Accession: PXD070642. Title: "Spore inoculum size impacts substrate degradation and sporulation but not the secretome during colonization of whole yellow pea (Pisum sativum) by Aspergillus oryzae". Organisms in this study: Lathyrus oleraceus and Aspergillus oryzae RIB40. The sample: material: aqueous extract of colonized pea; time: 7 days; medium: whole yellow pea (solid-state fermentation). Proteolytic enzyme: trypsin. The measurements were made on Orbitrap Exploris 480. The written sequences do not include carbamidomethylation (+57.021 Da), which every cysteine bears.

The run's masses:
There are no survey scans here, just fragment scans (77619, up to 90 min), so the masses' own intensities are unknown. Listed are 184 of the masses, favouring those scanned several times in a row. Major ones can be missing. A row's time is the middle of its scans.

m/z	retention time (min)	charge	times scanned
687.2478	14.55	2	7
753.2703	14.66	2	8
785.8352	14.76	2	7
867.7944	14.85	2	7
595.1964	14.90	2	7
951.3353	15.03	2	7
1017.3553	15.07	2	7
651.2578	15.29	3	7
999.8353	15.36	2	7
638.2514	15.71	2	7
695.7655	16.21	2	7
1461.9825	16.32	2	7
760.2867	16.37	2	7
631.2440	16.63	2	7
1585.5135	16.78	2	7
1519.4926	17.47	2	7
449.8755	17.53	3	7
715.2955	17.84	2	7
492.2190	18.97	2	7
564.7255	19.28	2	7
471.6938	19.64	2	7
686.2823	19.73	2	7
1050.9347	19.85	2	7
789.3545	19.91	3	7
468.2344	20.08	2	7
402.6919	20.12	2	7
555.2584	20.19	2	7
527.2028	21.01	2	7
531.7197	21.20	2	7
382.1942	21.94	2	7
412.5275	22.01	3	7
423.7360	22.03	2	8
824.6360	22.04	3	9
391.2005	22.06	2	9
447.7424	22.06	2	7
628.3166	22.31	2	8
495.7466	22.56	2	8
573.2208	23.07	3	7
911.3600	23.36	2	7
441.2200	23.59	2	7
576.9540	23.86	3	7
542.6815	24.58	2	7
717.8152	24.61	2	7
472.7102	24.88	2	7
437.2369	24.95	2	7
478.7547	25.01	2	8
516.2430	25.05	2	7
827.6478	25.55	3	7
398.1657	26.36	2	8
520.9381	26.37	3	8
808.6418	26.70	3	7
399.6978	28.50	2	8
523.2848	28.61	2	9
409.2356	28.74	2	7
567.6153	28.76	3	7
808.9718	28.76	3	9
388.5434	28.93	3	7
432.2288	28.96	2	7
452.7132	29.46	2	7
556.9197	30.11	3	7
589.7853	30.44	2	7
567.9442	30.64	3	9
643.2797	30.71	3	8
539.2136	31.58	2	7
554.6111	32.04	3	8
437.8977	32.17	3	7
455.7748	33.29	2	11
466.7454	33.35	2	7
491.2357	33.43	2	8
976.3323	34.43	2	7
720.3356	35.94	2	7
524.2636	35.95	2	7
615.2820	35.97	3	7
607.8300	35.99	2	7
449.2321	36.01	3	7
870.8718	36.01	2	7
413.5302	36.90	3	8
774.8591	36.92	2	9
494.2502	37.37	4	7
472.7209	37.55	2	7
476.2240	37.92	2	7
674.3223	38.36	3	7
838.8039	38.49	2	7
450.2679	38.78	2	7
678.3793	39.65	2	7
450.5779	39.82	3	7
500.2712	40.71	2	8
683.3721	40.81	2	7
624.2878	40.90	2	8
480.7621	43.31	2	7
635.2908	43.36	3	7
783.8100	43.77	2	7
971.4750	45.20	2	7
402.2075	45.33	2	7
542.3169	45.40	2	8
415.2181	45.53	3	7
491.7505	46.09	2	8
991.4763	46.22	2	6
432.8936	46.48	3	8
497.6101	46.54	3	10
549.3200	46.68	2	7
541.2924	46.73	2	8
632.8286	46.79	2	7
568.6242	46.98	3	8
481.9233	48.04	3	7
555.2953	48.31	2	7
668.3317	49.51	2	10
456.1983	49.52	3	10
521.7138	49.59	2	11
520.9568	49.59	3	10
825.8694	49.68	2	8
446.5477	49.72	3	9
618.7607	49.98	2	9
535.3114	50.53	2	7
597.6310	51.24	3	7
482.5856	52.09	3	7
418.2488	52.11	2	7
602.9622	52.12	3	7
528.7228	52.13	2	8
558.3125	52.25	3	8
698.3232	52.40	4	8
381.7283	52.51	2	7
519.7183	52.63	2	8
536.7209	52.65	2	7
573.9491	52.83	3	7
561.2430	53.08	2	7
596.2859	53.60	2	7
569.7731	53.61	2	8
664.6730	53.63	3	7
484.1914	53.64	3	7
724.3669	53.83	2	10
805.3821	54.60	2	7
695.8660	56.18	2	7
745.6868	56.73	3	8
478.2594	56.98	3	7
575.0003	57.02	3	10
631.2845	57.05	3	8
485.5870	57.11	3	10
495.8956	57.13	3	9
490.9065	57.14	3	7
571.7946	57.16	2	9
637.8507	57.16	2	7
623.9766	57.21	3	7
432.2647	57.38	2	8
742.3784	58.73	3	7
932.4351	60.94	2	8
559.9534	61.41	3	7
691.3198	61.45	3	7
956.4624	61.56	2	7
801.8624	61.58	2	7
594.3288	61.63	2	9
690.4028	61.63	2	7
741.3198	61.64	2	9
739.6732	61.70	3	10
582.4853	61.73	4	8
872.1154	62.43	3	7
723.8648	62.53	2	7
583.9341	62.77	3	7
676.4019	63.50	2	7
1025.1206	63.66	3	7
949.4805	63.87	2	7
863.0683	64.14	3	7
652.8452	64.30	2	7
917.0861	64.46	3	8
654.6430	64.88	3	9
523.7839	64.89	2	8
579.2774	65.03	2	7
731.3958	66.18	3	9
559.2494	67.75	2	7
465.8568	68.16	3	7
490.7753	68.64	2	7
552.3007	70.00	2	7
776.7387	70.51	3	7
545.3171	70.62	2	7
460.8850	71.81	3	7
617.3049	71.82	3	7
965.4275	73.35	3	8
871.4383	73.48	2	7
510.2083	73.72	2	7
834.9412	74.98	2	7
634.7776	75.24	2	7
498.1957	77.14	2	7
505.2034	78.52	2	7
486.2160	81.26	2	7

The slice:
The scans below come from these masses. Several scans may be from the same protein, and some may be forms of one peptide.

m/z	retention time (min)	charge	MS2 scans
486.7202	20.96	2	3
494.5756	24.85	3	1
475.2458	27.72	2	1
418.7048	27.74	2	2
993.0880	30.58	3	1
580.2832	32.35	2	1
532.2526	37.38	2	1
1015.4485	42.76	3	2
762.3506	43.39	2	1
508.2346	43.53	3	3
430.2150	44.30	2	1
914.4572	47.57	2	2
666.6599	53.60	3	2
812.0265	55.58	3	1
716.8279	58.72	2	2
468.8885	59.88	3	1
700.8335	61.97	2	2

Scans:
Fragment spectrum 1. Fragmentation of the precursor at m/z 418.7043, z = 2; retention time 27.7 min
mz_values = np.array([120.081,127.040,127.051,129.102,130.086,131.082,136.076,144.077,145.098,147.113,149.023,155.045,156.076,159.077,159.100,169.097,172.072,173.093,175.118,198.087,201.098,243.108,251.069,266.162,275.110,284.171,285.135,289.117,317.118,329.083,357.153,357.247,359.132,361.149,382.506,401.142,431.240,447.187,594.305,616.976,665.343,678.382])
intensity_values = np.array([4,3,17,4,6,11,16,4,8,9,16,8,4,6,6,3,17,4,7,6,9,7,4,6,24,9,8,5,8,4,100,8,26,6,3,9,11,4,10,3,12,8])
Leading candidate: GNAYFHK [99%]
From: pectinesterase (AO090020000404, Q2U4C1)
Explained peaks: imm F at 120.081, y1-18 at 129.102, y1-17 at 130.086, imm Y at 136.076, a2 at 144.077, y1 at 147.113, b2-17 at 155.045, b2 at 172.072, b3 at 243.108, y2-18 at 266.162, y2 at 284.171, y3 at 431.240, y4 at 594.305, y5 at 665.343

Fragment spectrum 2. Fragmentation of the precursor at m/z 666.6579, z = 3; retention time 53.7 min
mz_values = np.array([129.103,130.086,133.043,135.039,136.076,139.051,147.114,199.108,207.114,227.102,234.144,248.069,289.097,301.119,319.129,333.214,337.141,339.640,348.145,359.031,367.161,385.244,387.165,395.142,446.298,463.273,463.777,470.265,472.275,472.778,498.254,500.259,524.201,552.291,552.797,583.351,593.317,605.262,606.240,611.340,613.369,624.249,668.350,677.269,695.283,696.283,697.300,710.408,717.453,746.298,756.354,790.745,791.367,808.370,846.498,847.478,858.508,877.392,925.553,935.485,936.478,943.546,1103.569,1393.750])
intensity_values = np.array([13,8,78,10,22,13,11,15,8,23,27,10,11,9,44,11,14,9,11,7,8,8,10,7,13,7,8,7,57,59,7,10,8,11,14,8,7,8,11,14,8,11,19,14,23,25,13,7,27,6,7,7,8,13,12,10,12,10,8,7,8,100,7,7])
Leading candidate: YACQTALSCPEGTILVSK [99%]
From: pectinesterase (AO090020000404, Q2U4C1)
Explained peaks: y1-18 at 129.103, y1-17 at 130.086, imm C(cam) at 133.043, imm Y at 136.076, y1 at 147.114, int(PE-28) at 199.108, a2 at 207.114, int(PE) at 227.102, y2 at 234.144, int(SC) at 248.069, int(CQ) at 289.097, y3 at 333.214, int(GTIL) at 385.244, b3 at 395.142, y4 at 446.298, y9-18^2+ at 463.273, y9-18^2+ 13C at 463.777, y9^2+ at 472.275, y9^2+ 13C at 472.778, int(PEGTI) at 498.254, y10^2+ at 552.291, y10^2+ 13C at 552.797, b5-18 at 606.240, int(PEGTIL) at 611.340, b5 at 624.249, b6-18 at 677.269, b6 at 695.283, y7 at 717.453, b7 at 808.370, y8 at 846.498, b8-18 at 877.392, y9-18 at 925.553, y9 at 943.546, y10 at 1103.569

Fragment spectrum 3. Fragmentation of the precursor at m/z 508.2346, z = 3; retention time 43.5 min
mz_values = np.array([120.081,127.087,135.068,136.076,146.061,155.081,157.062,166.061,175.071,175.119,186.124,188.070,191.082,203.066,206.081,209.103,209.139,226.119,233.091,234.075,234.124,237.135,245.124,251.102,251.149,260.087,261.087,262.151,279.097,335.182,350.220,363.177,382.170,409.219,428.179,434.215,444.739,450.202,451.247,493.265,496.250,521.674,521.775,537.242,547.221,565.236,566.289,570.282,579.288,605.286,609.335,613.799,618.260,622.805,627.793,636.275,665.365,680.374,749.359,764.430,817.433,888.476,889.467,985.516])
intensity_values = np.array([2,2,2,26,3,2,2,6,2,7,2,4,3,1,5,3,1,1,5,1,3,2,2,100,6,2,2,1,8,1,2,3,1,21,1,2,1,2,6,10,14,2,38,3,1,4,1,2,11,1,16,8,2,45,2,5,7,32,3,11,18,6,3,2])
Leading candidate: DYSDGPAHAISFSR [99%]
From: pectinesterase (AO090020000404, Q2U4C1)
Explained peaks: imm F at 120.081, int(GP-28) at 127.087, imm Y at 136.076, int(GP) at 155.081, int(SD-28) at 175.071, y1 at 175.119, int(SD) at 203.066, int(AH) at 209.103, int(GPA) at 226.119, y2-17 at 245.124, a2 at 251.102, int(SDG) at 260.087, b2-18 at 261.087, y2 at 262.151, b2 at 279.097, int(GPAH) at 363.177, y3 at 409.219, y8^2+ at 444.739, y9^2+ at 493.265, y4 at 496.250, y10^2+ at 521.775, y11-18^2+ at 570.282, y11^2+ at 579.288, y5 at 609.335, y12-18^2+ at 613.799, y12^2+ at 622.805, y6 at 680.374, y7 at 817.433, y8 at 888.476, y9 at 985.516

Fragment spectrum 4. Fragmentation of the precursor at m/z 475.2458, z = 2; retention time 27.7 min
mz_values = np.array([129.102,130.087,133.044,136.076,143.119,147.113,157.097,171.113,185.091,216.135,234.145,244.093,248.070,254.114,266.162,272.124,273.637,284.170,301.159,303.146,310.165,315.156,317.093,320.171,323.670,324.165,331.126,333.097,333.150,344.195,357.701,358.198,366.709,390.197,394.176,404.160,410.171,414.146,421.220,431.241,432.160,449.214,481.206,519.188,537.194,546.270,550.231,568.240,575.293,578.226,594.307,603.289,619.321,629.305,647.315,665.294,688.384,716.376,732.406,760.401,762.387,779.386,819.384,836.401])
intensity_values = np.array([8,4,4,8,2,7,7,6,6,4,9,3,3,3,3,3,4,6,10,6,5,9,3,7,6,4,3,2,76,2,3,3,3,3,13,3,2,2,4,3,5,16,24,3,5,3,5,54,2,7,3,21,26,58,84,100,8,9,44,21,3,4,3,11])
Relative to scan 1, the neutral mass is about 113.08 Da heavier. The peaks in common include that scan's y1, y2, y3 and y4.
Leading candidate: LGNAYFHK [90%]
From: pectinesterase (AO090020000404, Q2U4C1)
Explained peaks: y1-18 at 129.102, y1-17 at 130.087, imm Y at 136.076, a2 at 143.119, y1 at 147.113, b2 at 171.113, y2-18 at 266.162, y2 at 284.170, y6^2+ at 390.197, y3 at 431.241, y4 at 594.307, y6 at 779.386, y7-17 at 819.384, y7 at 836.401
Looks chimeric with: YREPTIPSSCSK (3+, m/z 475.56): y2 at 234.145, b2 at 320.171, y3 at 394.176, b3 at 449.214, y4 at 481.206, b4 at 546.270, y5 at 568.240, b5 at 647.315, y6 at 665.294, b6 at 760.401

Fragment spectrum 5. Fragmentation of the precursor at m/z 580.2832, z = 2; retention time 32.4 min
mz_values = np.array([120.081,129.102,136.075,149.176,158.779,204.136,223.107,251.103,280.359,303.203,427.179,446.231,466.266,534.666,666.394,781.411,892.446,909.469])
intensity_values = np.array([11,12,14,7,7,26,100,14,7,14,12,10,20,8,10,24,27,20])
Leading candidate: SYQDTVYVGK [99%]
From: pectinesterase (AO090020000404, Q2U4C1)
Explained peaks: y1-18 at 129.102, imm Y at 136.075, y2 at 204.136, a2 at 223.107, b2 at 251.103, y3 at 303.203, y8-18^2+ at 446.231, y4 at 466.266, y7 at 781.411, y8-17 at 892.446, y8 at 909.469

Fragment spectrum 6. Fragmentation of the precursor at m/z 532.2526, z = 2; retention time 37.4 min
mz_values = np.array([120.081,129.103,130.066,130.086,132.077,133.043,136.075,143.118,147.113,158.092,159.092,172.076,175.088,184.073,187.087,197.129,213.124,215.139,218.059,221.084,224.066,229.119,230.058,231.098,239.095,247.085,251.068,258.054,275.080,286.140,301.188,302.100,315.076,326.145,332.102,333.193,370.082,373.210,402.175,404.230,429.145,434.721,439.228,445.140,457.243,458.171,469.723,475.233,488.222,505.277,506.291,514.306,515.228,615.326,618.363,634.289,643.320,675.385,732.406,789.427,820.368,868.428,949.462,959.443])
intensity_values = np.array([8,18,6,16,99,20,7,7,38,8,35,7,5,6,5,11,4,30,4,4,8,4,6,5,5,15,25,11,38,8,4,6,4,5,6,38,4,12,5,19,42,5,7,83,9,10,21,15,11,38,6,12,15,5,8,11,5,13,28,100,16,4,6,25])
Leading candidate: NCGGGITAWK [99%]
From: pectinesterase (AO090020000404, Q2U4C1)
Explained peaks: y1-18 at 129.103, y1-17 at 130.086, imm C(cam) at 133.043, y1 at 147.113, imm W at 159.092, int(IT-18) at 197.129, int(IT) at 215.139, int(CG) at 218.059, a2 at 247.085, b2-17 at 258.054, b2 at 275.080, b3-17 at 315.076, b3 at 332.102, y2 at 333.193, y3 at 404.230, y9^2+ at 475.233, y4 at 505.277, y5 at 618.363, y6 at 675.385, y7 at 732.406, y8 at 789.427, y9 at 949.462

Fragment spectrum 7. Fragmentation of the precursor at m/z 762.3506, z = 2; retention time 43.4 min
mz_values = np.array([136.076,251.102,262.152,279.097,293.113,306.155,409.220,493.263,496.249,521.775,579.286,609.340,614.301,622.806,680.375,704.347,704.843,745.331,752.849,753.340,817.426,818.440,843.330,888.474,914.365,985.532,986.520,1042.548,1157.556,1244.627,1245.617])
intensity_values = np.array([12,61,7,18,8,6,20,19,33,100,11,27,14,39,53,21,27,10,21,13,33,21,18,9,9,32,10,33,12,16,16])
Leading candidate: DYSDGPAHAISFSR isolated at M+1 [99%]
From: pectinesterase (AO090020000404, Q2U4C1)
Explained peaks: imm Y at 136.076, a2 at 251.102, y2 at 262.152, b2 at 279.097, int(PAH) at 306.155, y3 at 409.220, y9^2+ at 493.263, y4 at 496.249, y10^2+ at 521.775, y11^2+ at 579.286, y5 at 609.340, y12-17^2+ at 614.301, y12^2+ at 622.806, y6 at 680.375, y13^2+ at 704.347, y13^2+ 13C at 704.843, precursor-18^2+ at 752.849, precursor-17^2+ at 753.340, y7 at 817.426, b8 at 843.330, y8 at 888.474, b9 at 914.365, y9 at 985.532, y10 at 1042.548, y11 at 1157.556

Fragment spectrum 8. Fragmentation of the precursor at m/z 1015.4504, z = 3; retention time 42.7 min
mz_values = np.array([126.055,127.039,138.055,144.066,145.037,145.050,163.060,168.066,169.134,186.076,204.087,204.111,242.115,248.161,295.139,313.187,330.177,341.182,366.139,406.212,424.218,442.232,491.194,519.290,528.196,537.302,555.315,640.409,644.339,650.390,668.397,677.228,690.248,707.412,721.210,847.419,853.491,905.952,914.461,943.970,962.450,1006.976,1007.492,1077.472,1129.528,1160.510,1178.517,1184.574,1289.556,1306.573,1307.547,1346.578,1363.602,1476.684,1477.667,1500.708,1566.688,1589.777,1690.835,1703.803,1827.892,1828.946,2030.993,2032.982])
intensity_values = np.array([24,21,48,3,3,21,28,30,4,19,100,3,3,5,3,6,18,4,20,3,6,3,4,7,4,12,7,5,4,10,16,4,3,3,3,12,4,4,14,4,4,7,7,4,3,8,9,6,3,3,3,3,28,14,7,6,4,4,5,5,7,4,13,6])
Leading candidate: SGPVTLLGQTDDPNN[Glycan:HexNAc2Hex5]ATK [90%]
From: pectinesterase (AO090020000404, Q2U4C1)
Explained peaks: oxonium HexNAc fragment at 138.055, oxonium HexNAc fragment at 144.066, oxonium HexNAc-2H2O at 168.066, oxonium HexNAc-H2O at 186.076, oxonium HexNAc at 204.087, b3 at 242.115, y2 at 248.161, a4 at 313.187, b4 at 341.182, oxonium HexHexNAc at 366.139, b5-18 at 424.218, b5 at 442.232, oxonium Hex2HexNAc at 528.196, b6-18 at 537.302, b6 at 555.315, a7 at 640.409, y6 at 644.339, b7-18 at 650.390, b7 at 668.397, b8-18 at 707.412, b9 at 853.491, Y0^2+ at 914.461, y11 at 1160.510, b12 at 1184.574, Y0 at 1827.892, Y1 at 2030.993

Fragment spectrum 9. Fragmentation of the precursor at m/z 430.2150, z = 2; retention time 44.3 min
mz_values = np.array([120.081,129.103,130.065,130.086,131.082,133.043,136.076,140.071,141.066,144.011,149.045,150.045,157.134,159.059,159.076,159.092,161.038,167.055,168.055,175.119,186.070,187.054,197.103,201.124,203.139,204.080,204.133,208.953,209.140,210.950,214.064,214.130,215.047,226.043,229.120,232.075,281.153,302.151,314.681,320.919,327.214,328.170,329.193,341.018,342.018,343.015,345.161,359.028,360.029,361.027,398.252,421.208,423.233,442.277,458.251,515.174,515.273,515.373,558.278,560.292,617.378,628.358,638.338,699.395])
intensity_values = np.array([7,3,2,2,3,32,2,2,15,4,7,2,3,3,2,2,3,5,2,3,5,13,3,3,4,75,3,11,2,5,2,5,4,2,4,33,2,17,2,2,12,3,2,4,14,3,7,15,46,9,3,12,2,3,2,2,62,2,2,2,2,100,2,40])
Leading candidate: CALGRPW [99%]
From: pectinesterase (AO090020000404, Q2U4C1)
Explained peaks: a1 at 133.043, imm W at 159.092, a2 at 204.080, b2-18 at 214.064, int(GR) at 214.130, b2 at 232.075, y2 at 302.151, y5^2+ at 314.681, int(LGR) at 327.214, b6^2+ at 328.170, b3 at 345.161, int(ALGR) at 398.252, precursor-18^2+ at 421.208, y3 at 458.251, y4 at 515.273, b5 at 558.278, y5 at 628.358, y6 at 699.395

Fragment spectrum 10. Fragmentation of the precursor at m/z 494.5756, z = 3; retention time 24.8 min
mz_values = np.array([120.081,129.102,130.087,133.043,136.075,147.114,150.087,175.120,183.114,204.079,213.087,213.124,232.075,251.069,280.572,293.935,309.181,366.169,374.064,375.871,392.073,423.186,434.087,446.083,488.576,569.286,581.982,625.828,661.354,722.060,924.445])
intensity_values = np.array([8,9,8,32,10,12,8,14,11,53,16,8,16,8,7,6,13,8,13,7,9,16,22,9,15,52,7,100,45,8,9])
Compared with scan 9, this peptide measures about 622.29 Da heavier. Recurring here: scan 9's b2. Moved by the same mass, divided by the ion's charge: that scan's y2 to 924.445 (y7 here), y5^2+ to 625.828 (y10^2+ here).
Leading candidate: CALGRPWNSQHR [90%]
From: pectinesterase (AO090020000404, Q2U4C1)
Explained peaks: a1 at 133.043, y1 at 175.120, a2 at 204.079, b2 at 232.075, precursor-18^3+ at 488.576, y9^2+ at 569.286, y10^2+ at 625.828, y11^2+ at 661.354, y7 at 924.445

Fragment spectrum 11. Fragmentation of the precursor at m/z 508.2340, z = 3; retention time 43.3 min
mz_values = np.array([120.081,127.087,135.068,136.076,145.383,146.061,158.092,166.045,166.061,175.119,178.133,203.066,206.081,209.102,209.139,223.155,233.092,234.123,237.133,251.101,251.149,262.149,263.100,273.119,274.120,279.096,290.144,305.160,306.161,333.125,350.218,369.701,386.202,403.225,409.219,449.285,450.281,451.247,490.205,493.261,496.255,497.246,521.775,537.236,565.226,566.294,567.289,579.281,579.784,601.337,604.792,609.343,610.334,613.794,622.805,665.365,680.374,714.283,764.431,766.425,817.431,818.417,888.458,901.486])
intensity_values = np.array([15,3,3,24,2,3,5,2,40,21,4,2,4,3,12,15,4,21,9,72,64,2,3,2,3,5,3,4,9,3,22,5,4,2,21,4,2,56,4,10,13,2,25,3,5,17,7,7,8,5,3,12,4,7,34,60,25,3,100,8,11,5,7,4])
The same precursor as scan 3 and at about the same time. Recurring here: scan 3's y5, y6, y7, y8, y9^2+, y10^2+, y11^2+ and y12^2+.
Leading candidate: DYSDGPAHAISFSR [99%]
From: pectinesterase (AO090020000404, Q2U4C1)
Explained peaks: imm F at 120.081, imm Y at 136.076, y1-17 at 158.092, y1 at 175.119, a2 at 251.101, y2 at 262.149, b2 at 279.096, y3 at 409.219, y9^2+ at 493.261, y4 at 496.255, y10^2+ at 521.775, y11^2+ at 579.281, y11^2+ 13C at 579.784, y5 at 609.343, y12-18^2+ at 613.794, y12^2+ at 622.805, y6 at 680.374, y7 at 817.431, y8 at 888.458

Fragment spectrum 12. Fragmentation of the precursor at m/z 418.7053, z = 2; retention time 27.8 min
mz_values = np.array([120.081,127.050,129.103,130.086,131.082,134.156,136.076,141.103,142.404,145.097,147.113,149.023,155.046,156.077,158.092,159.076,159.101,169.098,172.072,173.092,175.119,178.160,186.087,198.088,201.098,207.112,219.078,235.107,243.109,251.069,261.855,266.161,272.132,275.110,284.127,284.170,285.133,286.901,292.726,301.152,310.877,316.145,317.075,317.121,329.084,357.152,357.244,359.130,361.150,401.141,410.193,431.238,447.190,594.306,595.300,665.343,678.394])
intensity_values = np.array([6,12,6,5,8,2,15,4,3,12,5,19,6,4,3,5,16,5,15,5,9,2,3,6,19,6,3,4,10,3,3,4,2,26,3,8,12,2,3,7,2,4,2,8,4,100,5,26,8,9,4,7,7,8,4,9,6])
Same precursor as scan 1 and at about the same time. Shared peaks include that scan's b2, b3, y1, y2, y3, y4 and y5.
Leading candidate: GNAYFHK [98%]
From: pectinesterase (AO090020000404, Q2U4C1)
Explained peaks: imm F at 120.081, y1-18 at 129.103, y1-17 at 130.086, imm Y at 136.076, y1 at 147.113, b2-17 at 155.046, b2 at 172.072, b3 at 243.109, y2-18 at 266.161, y2 at 284.170, precursor-17^2+ at 410.193, y3 at 431.238, y4 at 594.306, y5 at 665.343

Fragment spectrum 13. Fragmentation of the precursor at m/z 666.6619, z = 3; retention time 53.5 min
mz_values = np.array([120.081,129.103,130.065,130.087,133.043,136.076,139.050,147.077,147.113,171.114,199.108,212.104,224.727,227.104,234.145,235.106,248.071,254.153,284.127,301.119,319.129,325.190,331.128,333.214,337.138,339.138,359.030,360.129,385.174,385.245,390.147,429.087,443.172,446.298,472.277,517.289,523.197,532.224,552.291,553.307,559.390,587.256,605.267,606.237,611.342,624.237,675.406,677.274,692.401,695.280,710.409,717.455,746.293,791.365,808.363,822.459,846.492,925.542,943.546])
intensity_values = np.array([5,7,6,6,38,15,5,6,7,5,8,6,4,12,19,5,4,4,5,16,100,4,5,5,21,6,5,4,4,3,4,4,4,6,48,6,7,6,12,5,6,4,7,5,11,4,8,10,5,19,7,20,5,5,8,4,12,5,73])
The same precursor as scan 2 and at about the same time. The peaks in common include that scan's y2, y3, y4, y7, y8, y9, y9^2+ and y10^2+.
Leading candidate: YACQTALSCPEGTILVSK [99%]
From: pectinesterase (AO090020000404, Q2U4C1)
Explained peaks: y1-18 at 129.103, y1-17 at 130.087, imm C(cam) at 133.043, imm Y at 136.076, y1 at 147.113, int(PE-28) at 199.108, int(PE) at 227.104, y2 at 234.145, b2 at 235.106, int(SC) at 248.071, y3 at 333.214, int(PEGT) at 385.174, int(GTIL) at 385.245, int(CQT) at 390.147, y4 at 446.298, y9^2+ at 472.277, b4 at 523.197, y10^2+ at 552.291, y5 at 559.390, b5-18 at 606.237, int(PEGTIL) at 611.342, b5 at 624.237, b6-18 at 677.274, b6 at 695.280, y7 at 717.455, b7 at 808.363, y8 at 846.492, y9-18 at 925.542, y9 at 943.546

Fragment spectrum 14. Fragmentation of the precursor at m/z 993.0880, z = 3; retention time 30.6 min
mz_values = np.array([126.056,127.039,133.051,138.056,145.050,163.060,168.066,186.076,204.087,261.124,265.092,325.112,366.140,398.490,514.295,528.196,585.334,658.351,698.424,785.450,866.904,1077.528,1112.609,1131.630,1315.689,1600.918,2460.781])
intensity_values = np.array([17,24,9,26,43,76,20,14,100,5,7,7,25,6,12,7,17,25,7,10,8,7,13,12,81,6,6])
Leading candidate: AAN[Glycan:HexNAc2Hex9]ASIAPEIR [90%]
From: pectinesterase (AO090020000404, Q2U4C1)
Explained peaks: oxonium HexNAc fragment at 138.056, oxonium HexNAc-2H2O at 168.066, oxonium HexNAc-H2O at 186.076, oxonium HexNAc at 204.087, oxonium HexHexNAc at 366.140, y4 at 514.295, oxonium Hex2HexNAc at 528.196, y5 at 585.334, Y1^2+ at 658.351, y6 at 698.424, y7 at 785.450, Y0 at 1112.609, Y1 at 1315.689

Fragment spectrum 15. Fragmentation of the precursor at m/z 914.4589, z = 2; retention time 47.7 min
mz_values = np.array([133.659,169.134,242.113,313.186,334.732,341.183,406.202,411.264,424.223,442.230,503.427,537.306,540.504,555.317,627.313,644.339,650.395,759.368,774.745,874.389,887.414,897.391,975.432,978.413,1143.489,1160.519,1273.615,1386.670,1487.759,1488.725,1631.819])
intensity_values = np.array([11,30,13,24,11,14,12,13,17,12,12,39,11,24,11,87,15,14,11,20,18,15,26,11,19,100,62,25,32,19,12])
Leading candidate: SGPVTLLGQTDDPNNATK [99%]
From: pectinesterase (AO090020000404, Q2U4C1)
Explained peaks: b3 at 242.113, a4 at 313.186, b4 at 341.183, int(PVTL) at 411.264, b5-18 at 424.223, b5 at 442.230, b6-18 at 537.306, b6 at 555.317, y6-17 at 627.313, y6 at 644.339, b7-18 at 650.395, y7 at 759.368, y8 at 874.389, y9 at 975.432, y11-17 at 1143.489, y11 at 1160.519, y12 at 1273.615, y13 at 1386.670, y14 at 1487.759

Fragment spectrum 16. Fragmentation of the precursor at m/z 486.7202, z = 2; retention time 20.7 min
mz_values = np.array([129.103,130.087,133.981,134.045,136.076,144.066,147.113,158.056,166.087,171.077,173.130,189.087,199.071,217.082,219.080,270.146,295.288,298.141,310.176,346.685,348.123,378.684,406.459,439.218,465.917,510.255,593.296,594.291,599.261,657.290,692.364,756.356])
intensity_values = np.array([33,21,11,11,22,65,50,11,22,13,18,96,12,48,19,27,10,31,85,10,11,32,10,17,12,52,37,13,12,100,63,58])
Leading candidate: DTVM[Oxidation]AEYK [99%]
From: pectinesterase (AO090020000404, Q2U4C1)
Explained peaks: y1-18 at 129.103, y1-17 at 130.087, imm Y at 136.076, y1 at 147.113, a2 at 189.087, b2-18 at 199.071, b2 at 217.082, int(M[Oxidation]A) at 219.080, b3-18 at 298.141, y2 at 310.176, y6-64^2+ at 346.685, int(M[Oxidation]AE) at 348.123, y6^2+ at 378.684, y3 at 439.218, y4 at 510.255, y5-64 at 593.296, y5 at 657.290, y6-64 at 692.364, y6 at 756.356

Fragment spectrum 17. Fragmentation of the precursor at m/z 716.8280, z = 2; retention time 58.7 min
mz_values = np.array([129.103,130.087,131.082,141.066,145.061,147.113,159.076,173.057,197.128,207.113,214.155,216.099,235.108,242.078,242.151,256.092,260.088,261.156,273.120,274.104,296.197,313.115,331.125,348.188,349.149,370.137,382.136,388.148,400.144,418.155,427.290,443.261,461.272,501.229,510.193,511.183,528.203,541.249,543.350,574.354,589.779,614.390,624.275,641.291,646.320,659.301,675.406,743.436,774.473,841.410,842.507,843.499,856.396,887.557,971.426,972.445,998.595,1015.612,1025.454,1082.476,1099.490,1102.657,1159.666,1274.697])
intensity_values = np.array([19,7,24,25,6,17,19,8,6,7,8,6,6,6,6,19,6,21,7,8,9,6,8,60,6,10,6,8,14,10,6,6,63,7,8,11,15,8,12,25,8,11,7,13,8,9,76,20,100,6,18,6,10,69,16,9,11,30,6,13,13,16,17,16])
Leading candidate: AYNIDFTNTW[Dioxidation]R [30%]; or another sequence or form [70%]
From: pectinesterase (AO090020000404, Q2U4C1), if the peptide is right
Explained peaks: a2 at 207.113, b2 at 235.108, b3 at 349.149, y6 at 856.396, y7 at 971.426

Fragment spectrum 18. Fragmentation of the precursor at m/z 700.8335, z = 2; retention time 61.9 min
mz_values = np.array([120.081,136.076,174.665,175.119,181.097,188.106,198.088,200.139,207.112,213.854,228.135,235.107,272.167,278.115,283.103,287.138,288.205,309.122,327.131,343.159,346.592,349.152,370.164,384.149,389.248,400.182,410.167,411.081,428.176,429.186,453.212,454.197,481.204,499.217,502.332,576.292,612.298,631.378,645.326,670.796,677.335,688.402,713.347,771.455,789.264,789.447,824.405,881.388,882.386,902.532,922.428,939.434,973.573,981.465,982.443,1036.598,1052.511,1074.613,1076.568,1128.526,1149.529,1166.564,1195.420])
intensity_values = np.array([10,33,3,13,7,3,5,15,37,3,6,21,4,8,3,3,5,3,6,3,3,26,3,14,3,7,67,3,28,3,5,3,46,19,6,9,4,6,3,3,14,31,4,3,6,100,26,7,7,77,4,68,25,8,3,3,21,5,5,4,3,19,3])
Leading candidate: AYNIDFTNTWR [99%]
From: pectinesterase (AO090020000404, Q2U4C1)
Explained peaks: imm F at 120.081, imm Y at 136.076, y1 at 175.119, a2 at 207.112, b2 at 235.107, int(NID) at 343.159, b3 at 349.152, y4 at 576.292, y5 at 677.335, y6 at 824.405, b8 at 939.434, y8 at 1052.511, y9-17 at 1149.529, y9 at 1166.564

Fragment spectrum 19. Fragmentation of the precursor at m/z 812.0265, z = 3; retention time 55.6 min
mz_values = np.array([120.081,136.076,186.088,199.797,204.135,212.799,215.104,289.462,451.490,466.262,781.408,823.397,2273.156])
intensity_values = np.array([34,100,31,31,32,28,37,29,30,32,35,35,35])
Leading candidate: ANGGFYHCGFYSYQDTVYVGK isolated at M+1 [60%]; or another sequence or form [40%]
From: pectinesterase (AO090020000404, Q2U4C1), if the peptide is right
Explained peaks: imm F at 120.081, imm Y at 136.076, b2 at 186.088, y2 at 204.135, y4 at 466.262, y7 at 781.408

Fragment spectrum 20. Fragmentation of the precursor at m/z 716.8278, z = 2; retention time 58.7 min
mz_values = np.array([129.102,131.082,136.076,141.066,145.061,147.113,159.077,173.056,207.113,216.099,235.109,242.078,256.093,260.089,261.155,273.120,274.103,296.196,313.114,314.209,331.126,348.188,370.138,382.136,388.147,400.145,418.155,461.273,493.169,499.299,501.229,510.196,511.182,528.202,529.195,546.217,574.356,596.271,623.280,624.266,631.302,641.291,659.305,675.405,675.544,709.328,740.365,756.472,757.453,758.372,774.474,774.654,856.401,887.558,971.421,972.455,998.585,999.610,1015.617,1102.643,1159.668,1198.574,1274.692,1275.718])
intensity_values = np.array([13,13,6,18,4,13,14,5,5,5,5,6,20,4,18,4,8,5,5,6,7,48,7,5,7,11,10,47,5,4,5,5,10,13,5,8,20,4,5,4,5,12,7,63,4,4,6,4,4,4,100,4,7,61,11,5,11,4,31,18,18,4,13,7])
Leading candidate: AYNIDFTNTW[Dioxidation]R [30%]; or another sequence or form [70%]
From: pectinesterase (AO090020000404, Q2U4C1), if the peptide is right
Explained peaks: imm Y at 136.076, a2 at 207.113, b2 at 235.109, y5 at 709.328, y6 at 856.401, y7 at 971.421

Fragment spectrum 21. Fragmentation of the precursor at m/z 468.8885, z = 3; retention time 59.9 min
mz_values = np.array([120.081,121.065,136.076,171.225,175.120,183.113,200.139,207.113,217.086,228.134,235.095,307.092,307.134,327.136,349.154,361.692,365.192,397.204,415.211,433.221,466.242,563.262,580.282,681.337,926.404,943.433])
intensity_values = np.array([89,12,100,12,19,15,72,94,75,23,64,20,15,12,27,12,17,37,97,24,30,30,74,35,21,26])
Relative to scan 18, the neutral mass is about 3.99 Da heavier. The peaks in common include that scan's b3 and y1. Moved by the same mass: scan 18's y4 to 580.282, y5 to 681.337.
Leading candidate: AYNIDFTNTW[Trp->Kynurenin]R [90%]
From: pectinesterase (AO090020000404, Q2U4C1)
Explained peaks: imm F at 120.081, imm Y at 136.076, y1 at 175.120, int(NI-28) at 200.139, a2 at 207.113, int(NI) at 228.134, b3 at 349.154, y2 at 365.192, y3 at 466.242, y4-17 at 563.262, y4 at 580.282, y5 at 681.337, y7-17 at 926.404, y7 at 943.433

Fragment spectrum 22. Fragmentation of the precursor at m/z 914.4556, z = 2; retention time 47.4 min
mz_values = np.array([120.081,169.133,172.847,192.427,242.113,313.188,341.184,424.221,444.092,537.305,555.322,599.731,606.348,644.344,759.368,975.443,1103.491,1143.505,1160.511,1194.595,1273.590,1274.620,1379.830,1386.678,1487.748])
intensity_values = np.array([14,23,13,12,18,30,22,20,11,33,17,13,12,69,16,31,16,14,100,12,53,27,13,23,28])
Same precursor as scan 15 and at about the same time. Shared peaks include that scan's b6, y6, y7, y9, y11, y12, y13 and y14.
Leading candidate: SGPVTLLGQTDDPNNATK [99%]
From: pectinesterase (AO090020000404, Q2U4C1)
Explained peaks: b3 at 242.113, a4 at 313.188, b4 at 341.184, b5-18 at 424.221, b6-18 at 537.305, b6 at 555.322, y6 at 644.344, y7 at 759.368, y9 at 975.443, y10 at 1103.491, y11-17 at 1143.505, y11 at 1160.511, y12 at 1273.590, y13 at 1386.678, y14 at 1487.748

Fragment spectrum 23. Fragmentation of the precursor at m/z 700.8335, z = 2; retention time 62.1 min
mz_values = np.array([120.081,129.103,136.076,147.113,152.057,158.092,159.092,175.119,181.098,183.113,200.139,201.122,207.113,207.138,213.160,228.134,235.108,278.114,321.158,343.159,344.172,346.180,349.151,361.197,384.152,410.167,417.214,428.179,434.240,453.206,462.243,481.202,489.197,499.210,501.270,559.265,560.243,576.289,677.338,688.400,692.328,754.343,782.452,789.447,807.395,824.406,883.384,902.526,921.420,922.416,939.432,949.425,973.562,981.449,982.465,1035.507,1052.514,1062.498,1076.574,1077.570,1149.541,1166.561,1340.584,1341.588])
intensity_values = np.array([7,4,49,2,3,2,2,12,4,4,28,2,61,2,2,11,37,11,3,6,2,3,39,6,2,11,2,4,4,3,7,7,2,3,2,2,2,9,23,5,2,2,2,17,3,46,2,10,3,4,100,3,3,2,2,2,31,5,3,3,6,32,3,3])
Same precursor as scan 18 and at about the same time. Recurring here: scan 18's b2, b3, y1, y4, y5, y6, y8 and y9.
Leading candidate: AYNIDFTNTWR [99%]
From: pectinesterase (AO090020000404, Q2U4C1)
Explained peaks: imm F at 120.081, imm Y at 136.076, y1-17 at 158.092, imm W at 159.092, y1 at 175.119, int(NI-28) at 200.139, a2 at 207.113, int(NI) at 228.134, b2 at 235.108, int(YN) at 278.114, a3 at 321.158, int(NID) at 343.159, y2-17 at 344.172, b3 at 349.151, y2 at 361.197, y4-17 at 559.265, y4 at 576.289, y5 at 677.338, precursor-17^2+ at 692.328, y6 at 824.406, b8-18 at 921.420, y8 at 1052.514, y9-17 at 1149.541, y9 at 1166.561

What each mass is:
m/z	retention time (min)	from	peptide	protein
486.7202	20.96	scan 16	DTVM[Oxidation]AEYK	pectinesterase (Q2U4C1)
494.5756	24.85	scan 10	CALGRPWNSQHR	pectinesterase (Q2U4C1)
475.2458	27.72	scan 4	LGNAYFHK	pectinesterase (Q2U4C1)
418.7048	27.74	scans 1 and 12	GNAYFHK	pectinesterase (Q2U4C1)
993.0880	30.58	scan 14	AAN[Glycan:HexNAc2Hex9]ASIAPEIR	pectinesterase (Q2U4C1)
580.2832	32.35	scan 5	SYQDTVYVGK	pectinesterase (Q2U4C1)
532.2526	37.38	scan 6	NCGGGITAWK	pectinesterase (Q2U4C1)
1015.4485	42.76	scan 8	SGPVTLLGQTDDPNN[Glycan:HexNAc2Hex5]ATK	pectinesterase (Q2U4C1)
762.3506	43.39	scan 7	DYSDGPAHAISFSR isolated at M+1	pectinesterase (Q2U4C1)
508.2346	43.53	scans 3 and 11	DYSDGPAHAISFSR	pectinesterase (Q2U4C1)
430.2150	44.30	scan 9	CALGRPW	pectinesterase (Q2U4C1)
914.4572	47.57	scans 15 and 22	SGPVTLLGQTDDPNNATK	pectinesterase (Q2U4C1)
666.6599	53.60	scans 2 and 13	YACQTALSCPEGTILVSK	pectinesterase (Q2U4C1)
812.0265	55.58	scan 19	ANGGFYHCGFYSYQDTVYVGK isolated at M+1 (uncertain)	pectinesterase (Q2U4C1), if the peptide is right
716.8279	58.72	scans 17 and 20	AYNIDFTNTW[Dioxidation]R (only a guess)	pectinesterase (Q2U4C1), if the peptide is right
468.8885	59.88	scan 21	AYNIDFTNTW[Trp->Kynurenin]R	pectinesterase (Q2U4C1)
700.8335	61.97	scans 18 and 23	AYNIDFTNTWR	pectinesterase (Q2U4C1)

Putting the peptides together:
- Scans 1, 2, 3, 4, 5, 6, 7, 8, 9, 10, 11, 12, 13, 14, 15, 16, 18, 21, 22 and 23: 12 peptides of pectinesterase (AO090020000404, Q2U4C1). These scans cover residues 25-42, 84-101, 161-185, 197-214, 241-250, 271-281, 284-295 and 326-333 of its 388 residues. Scans 17, 19 and 20 may belong here too.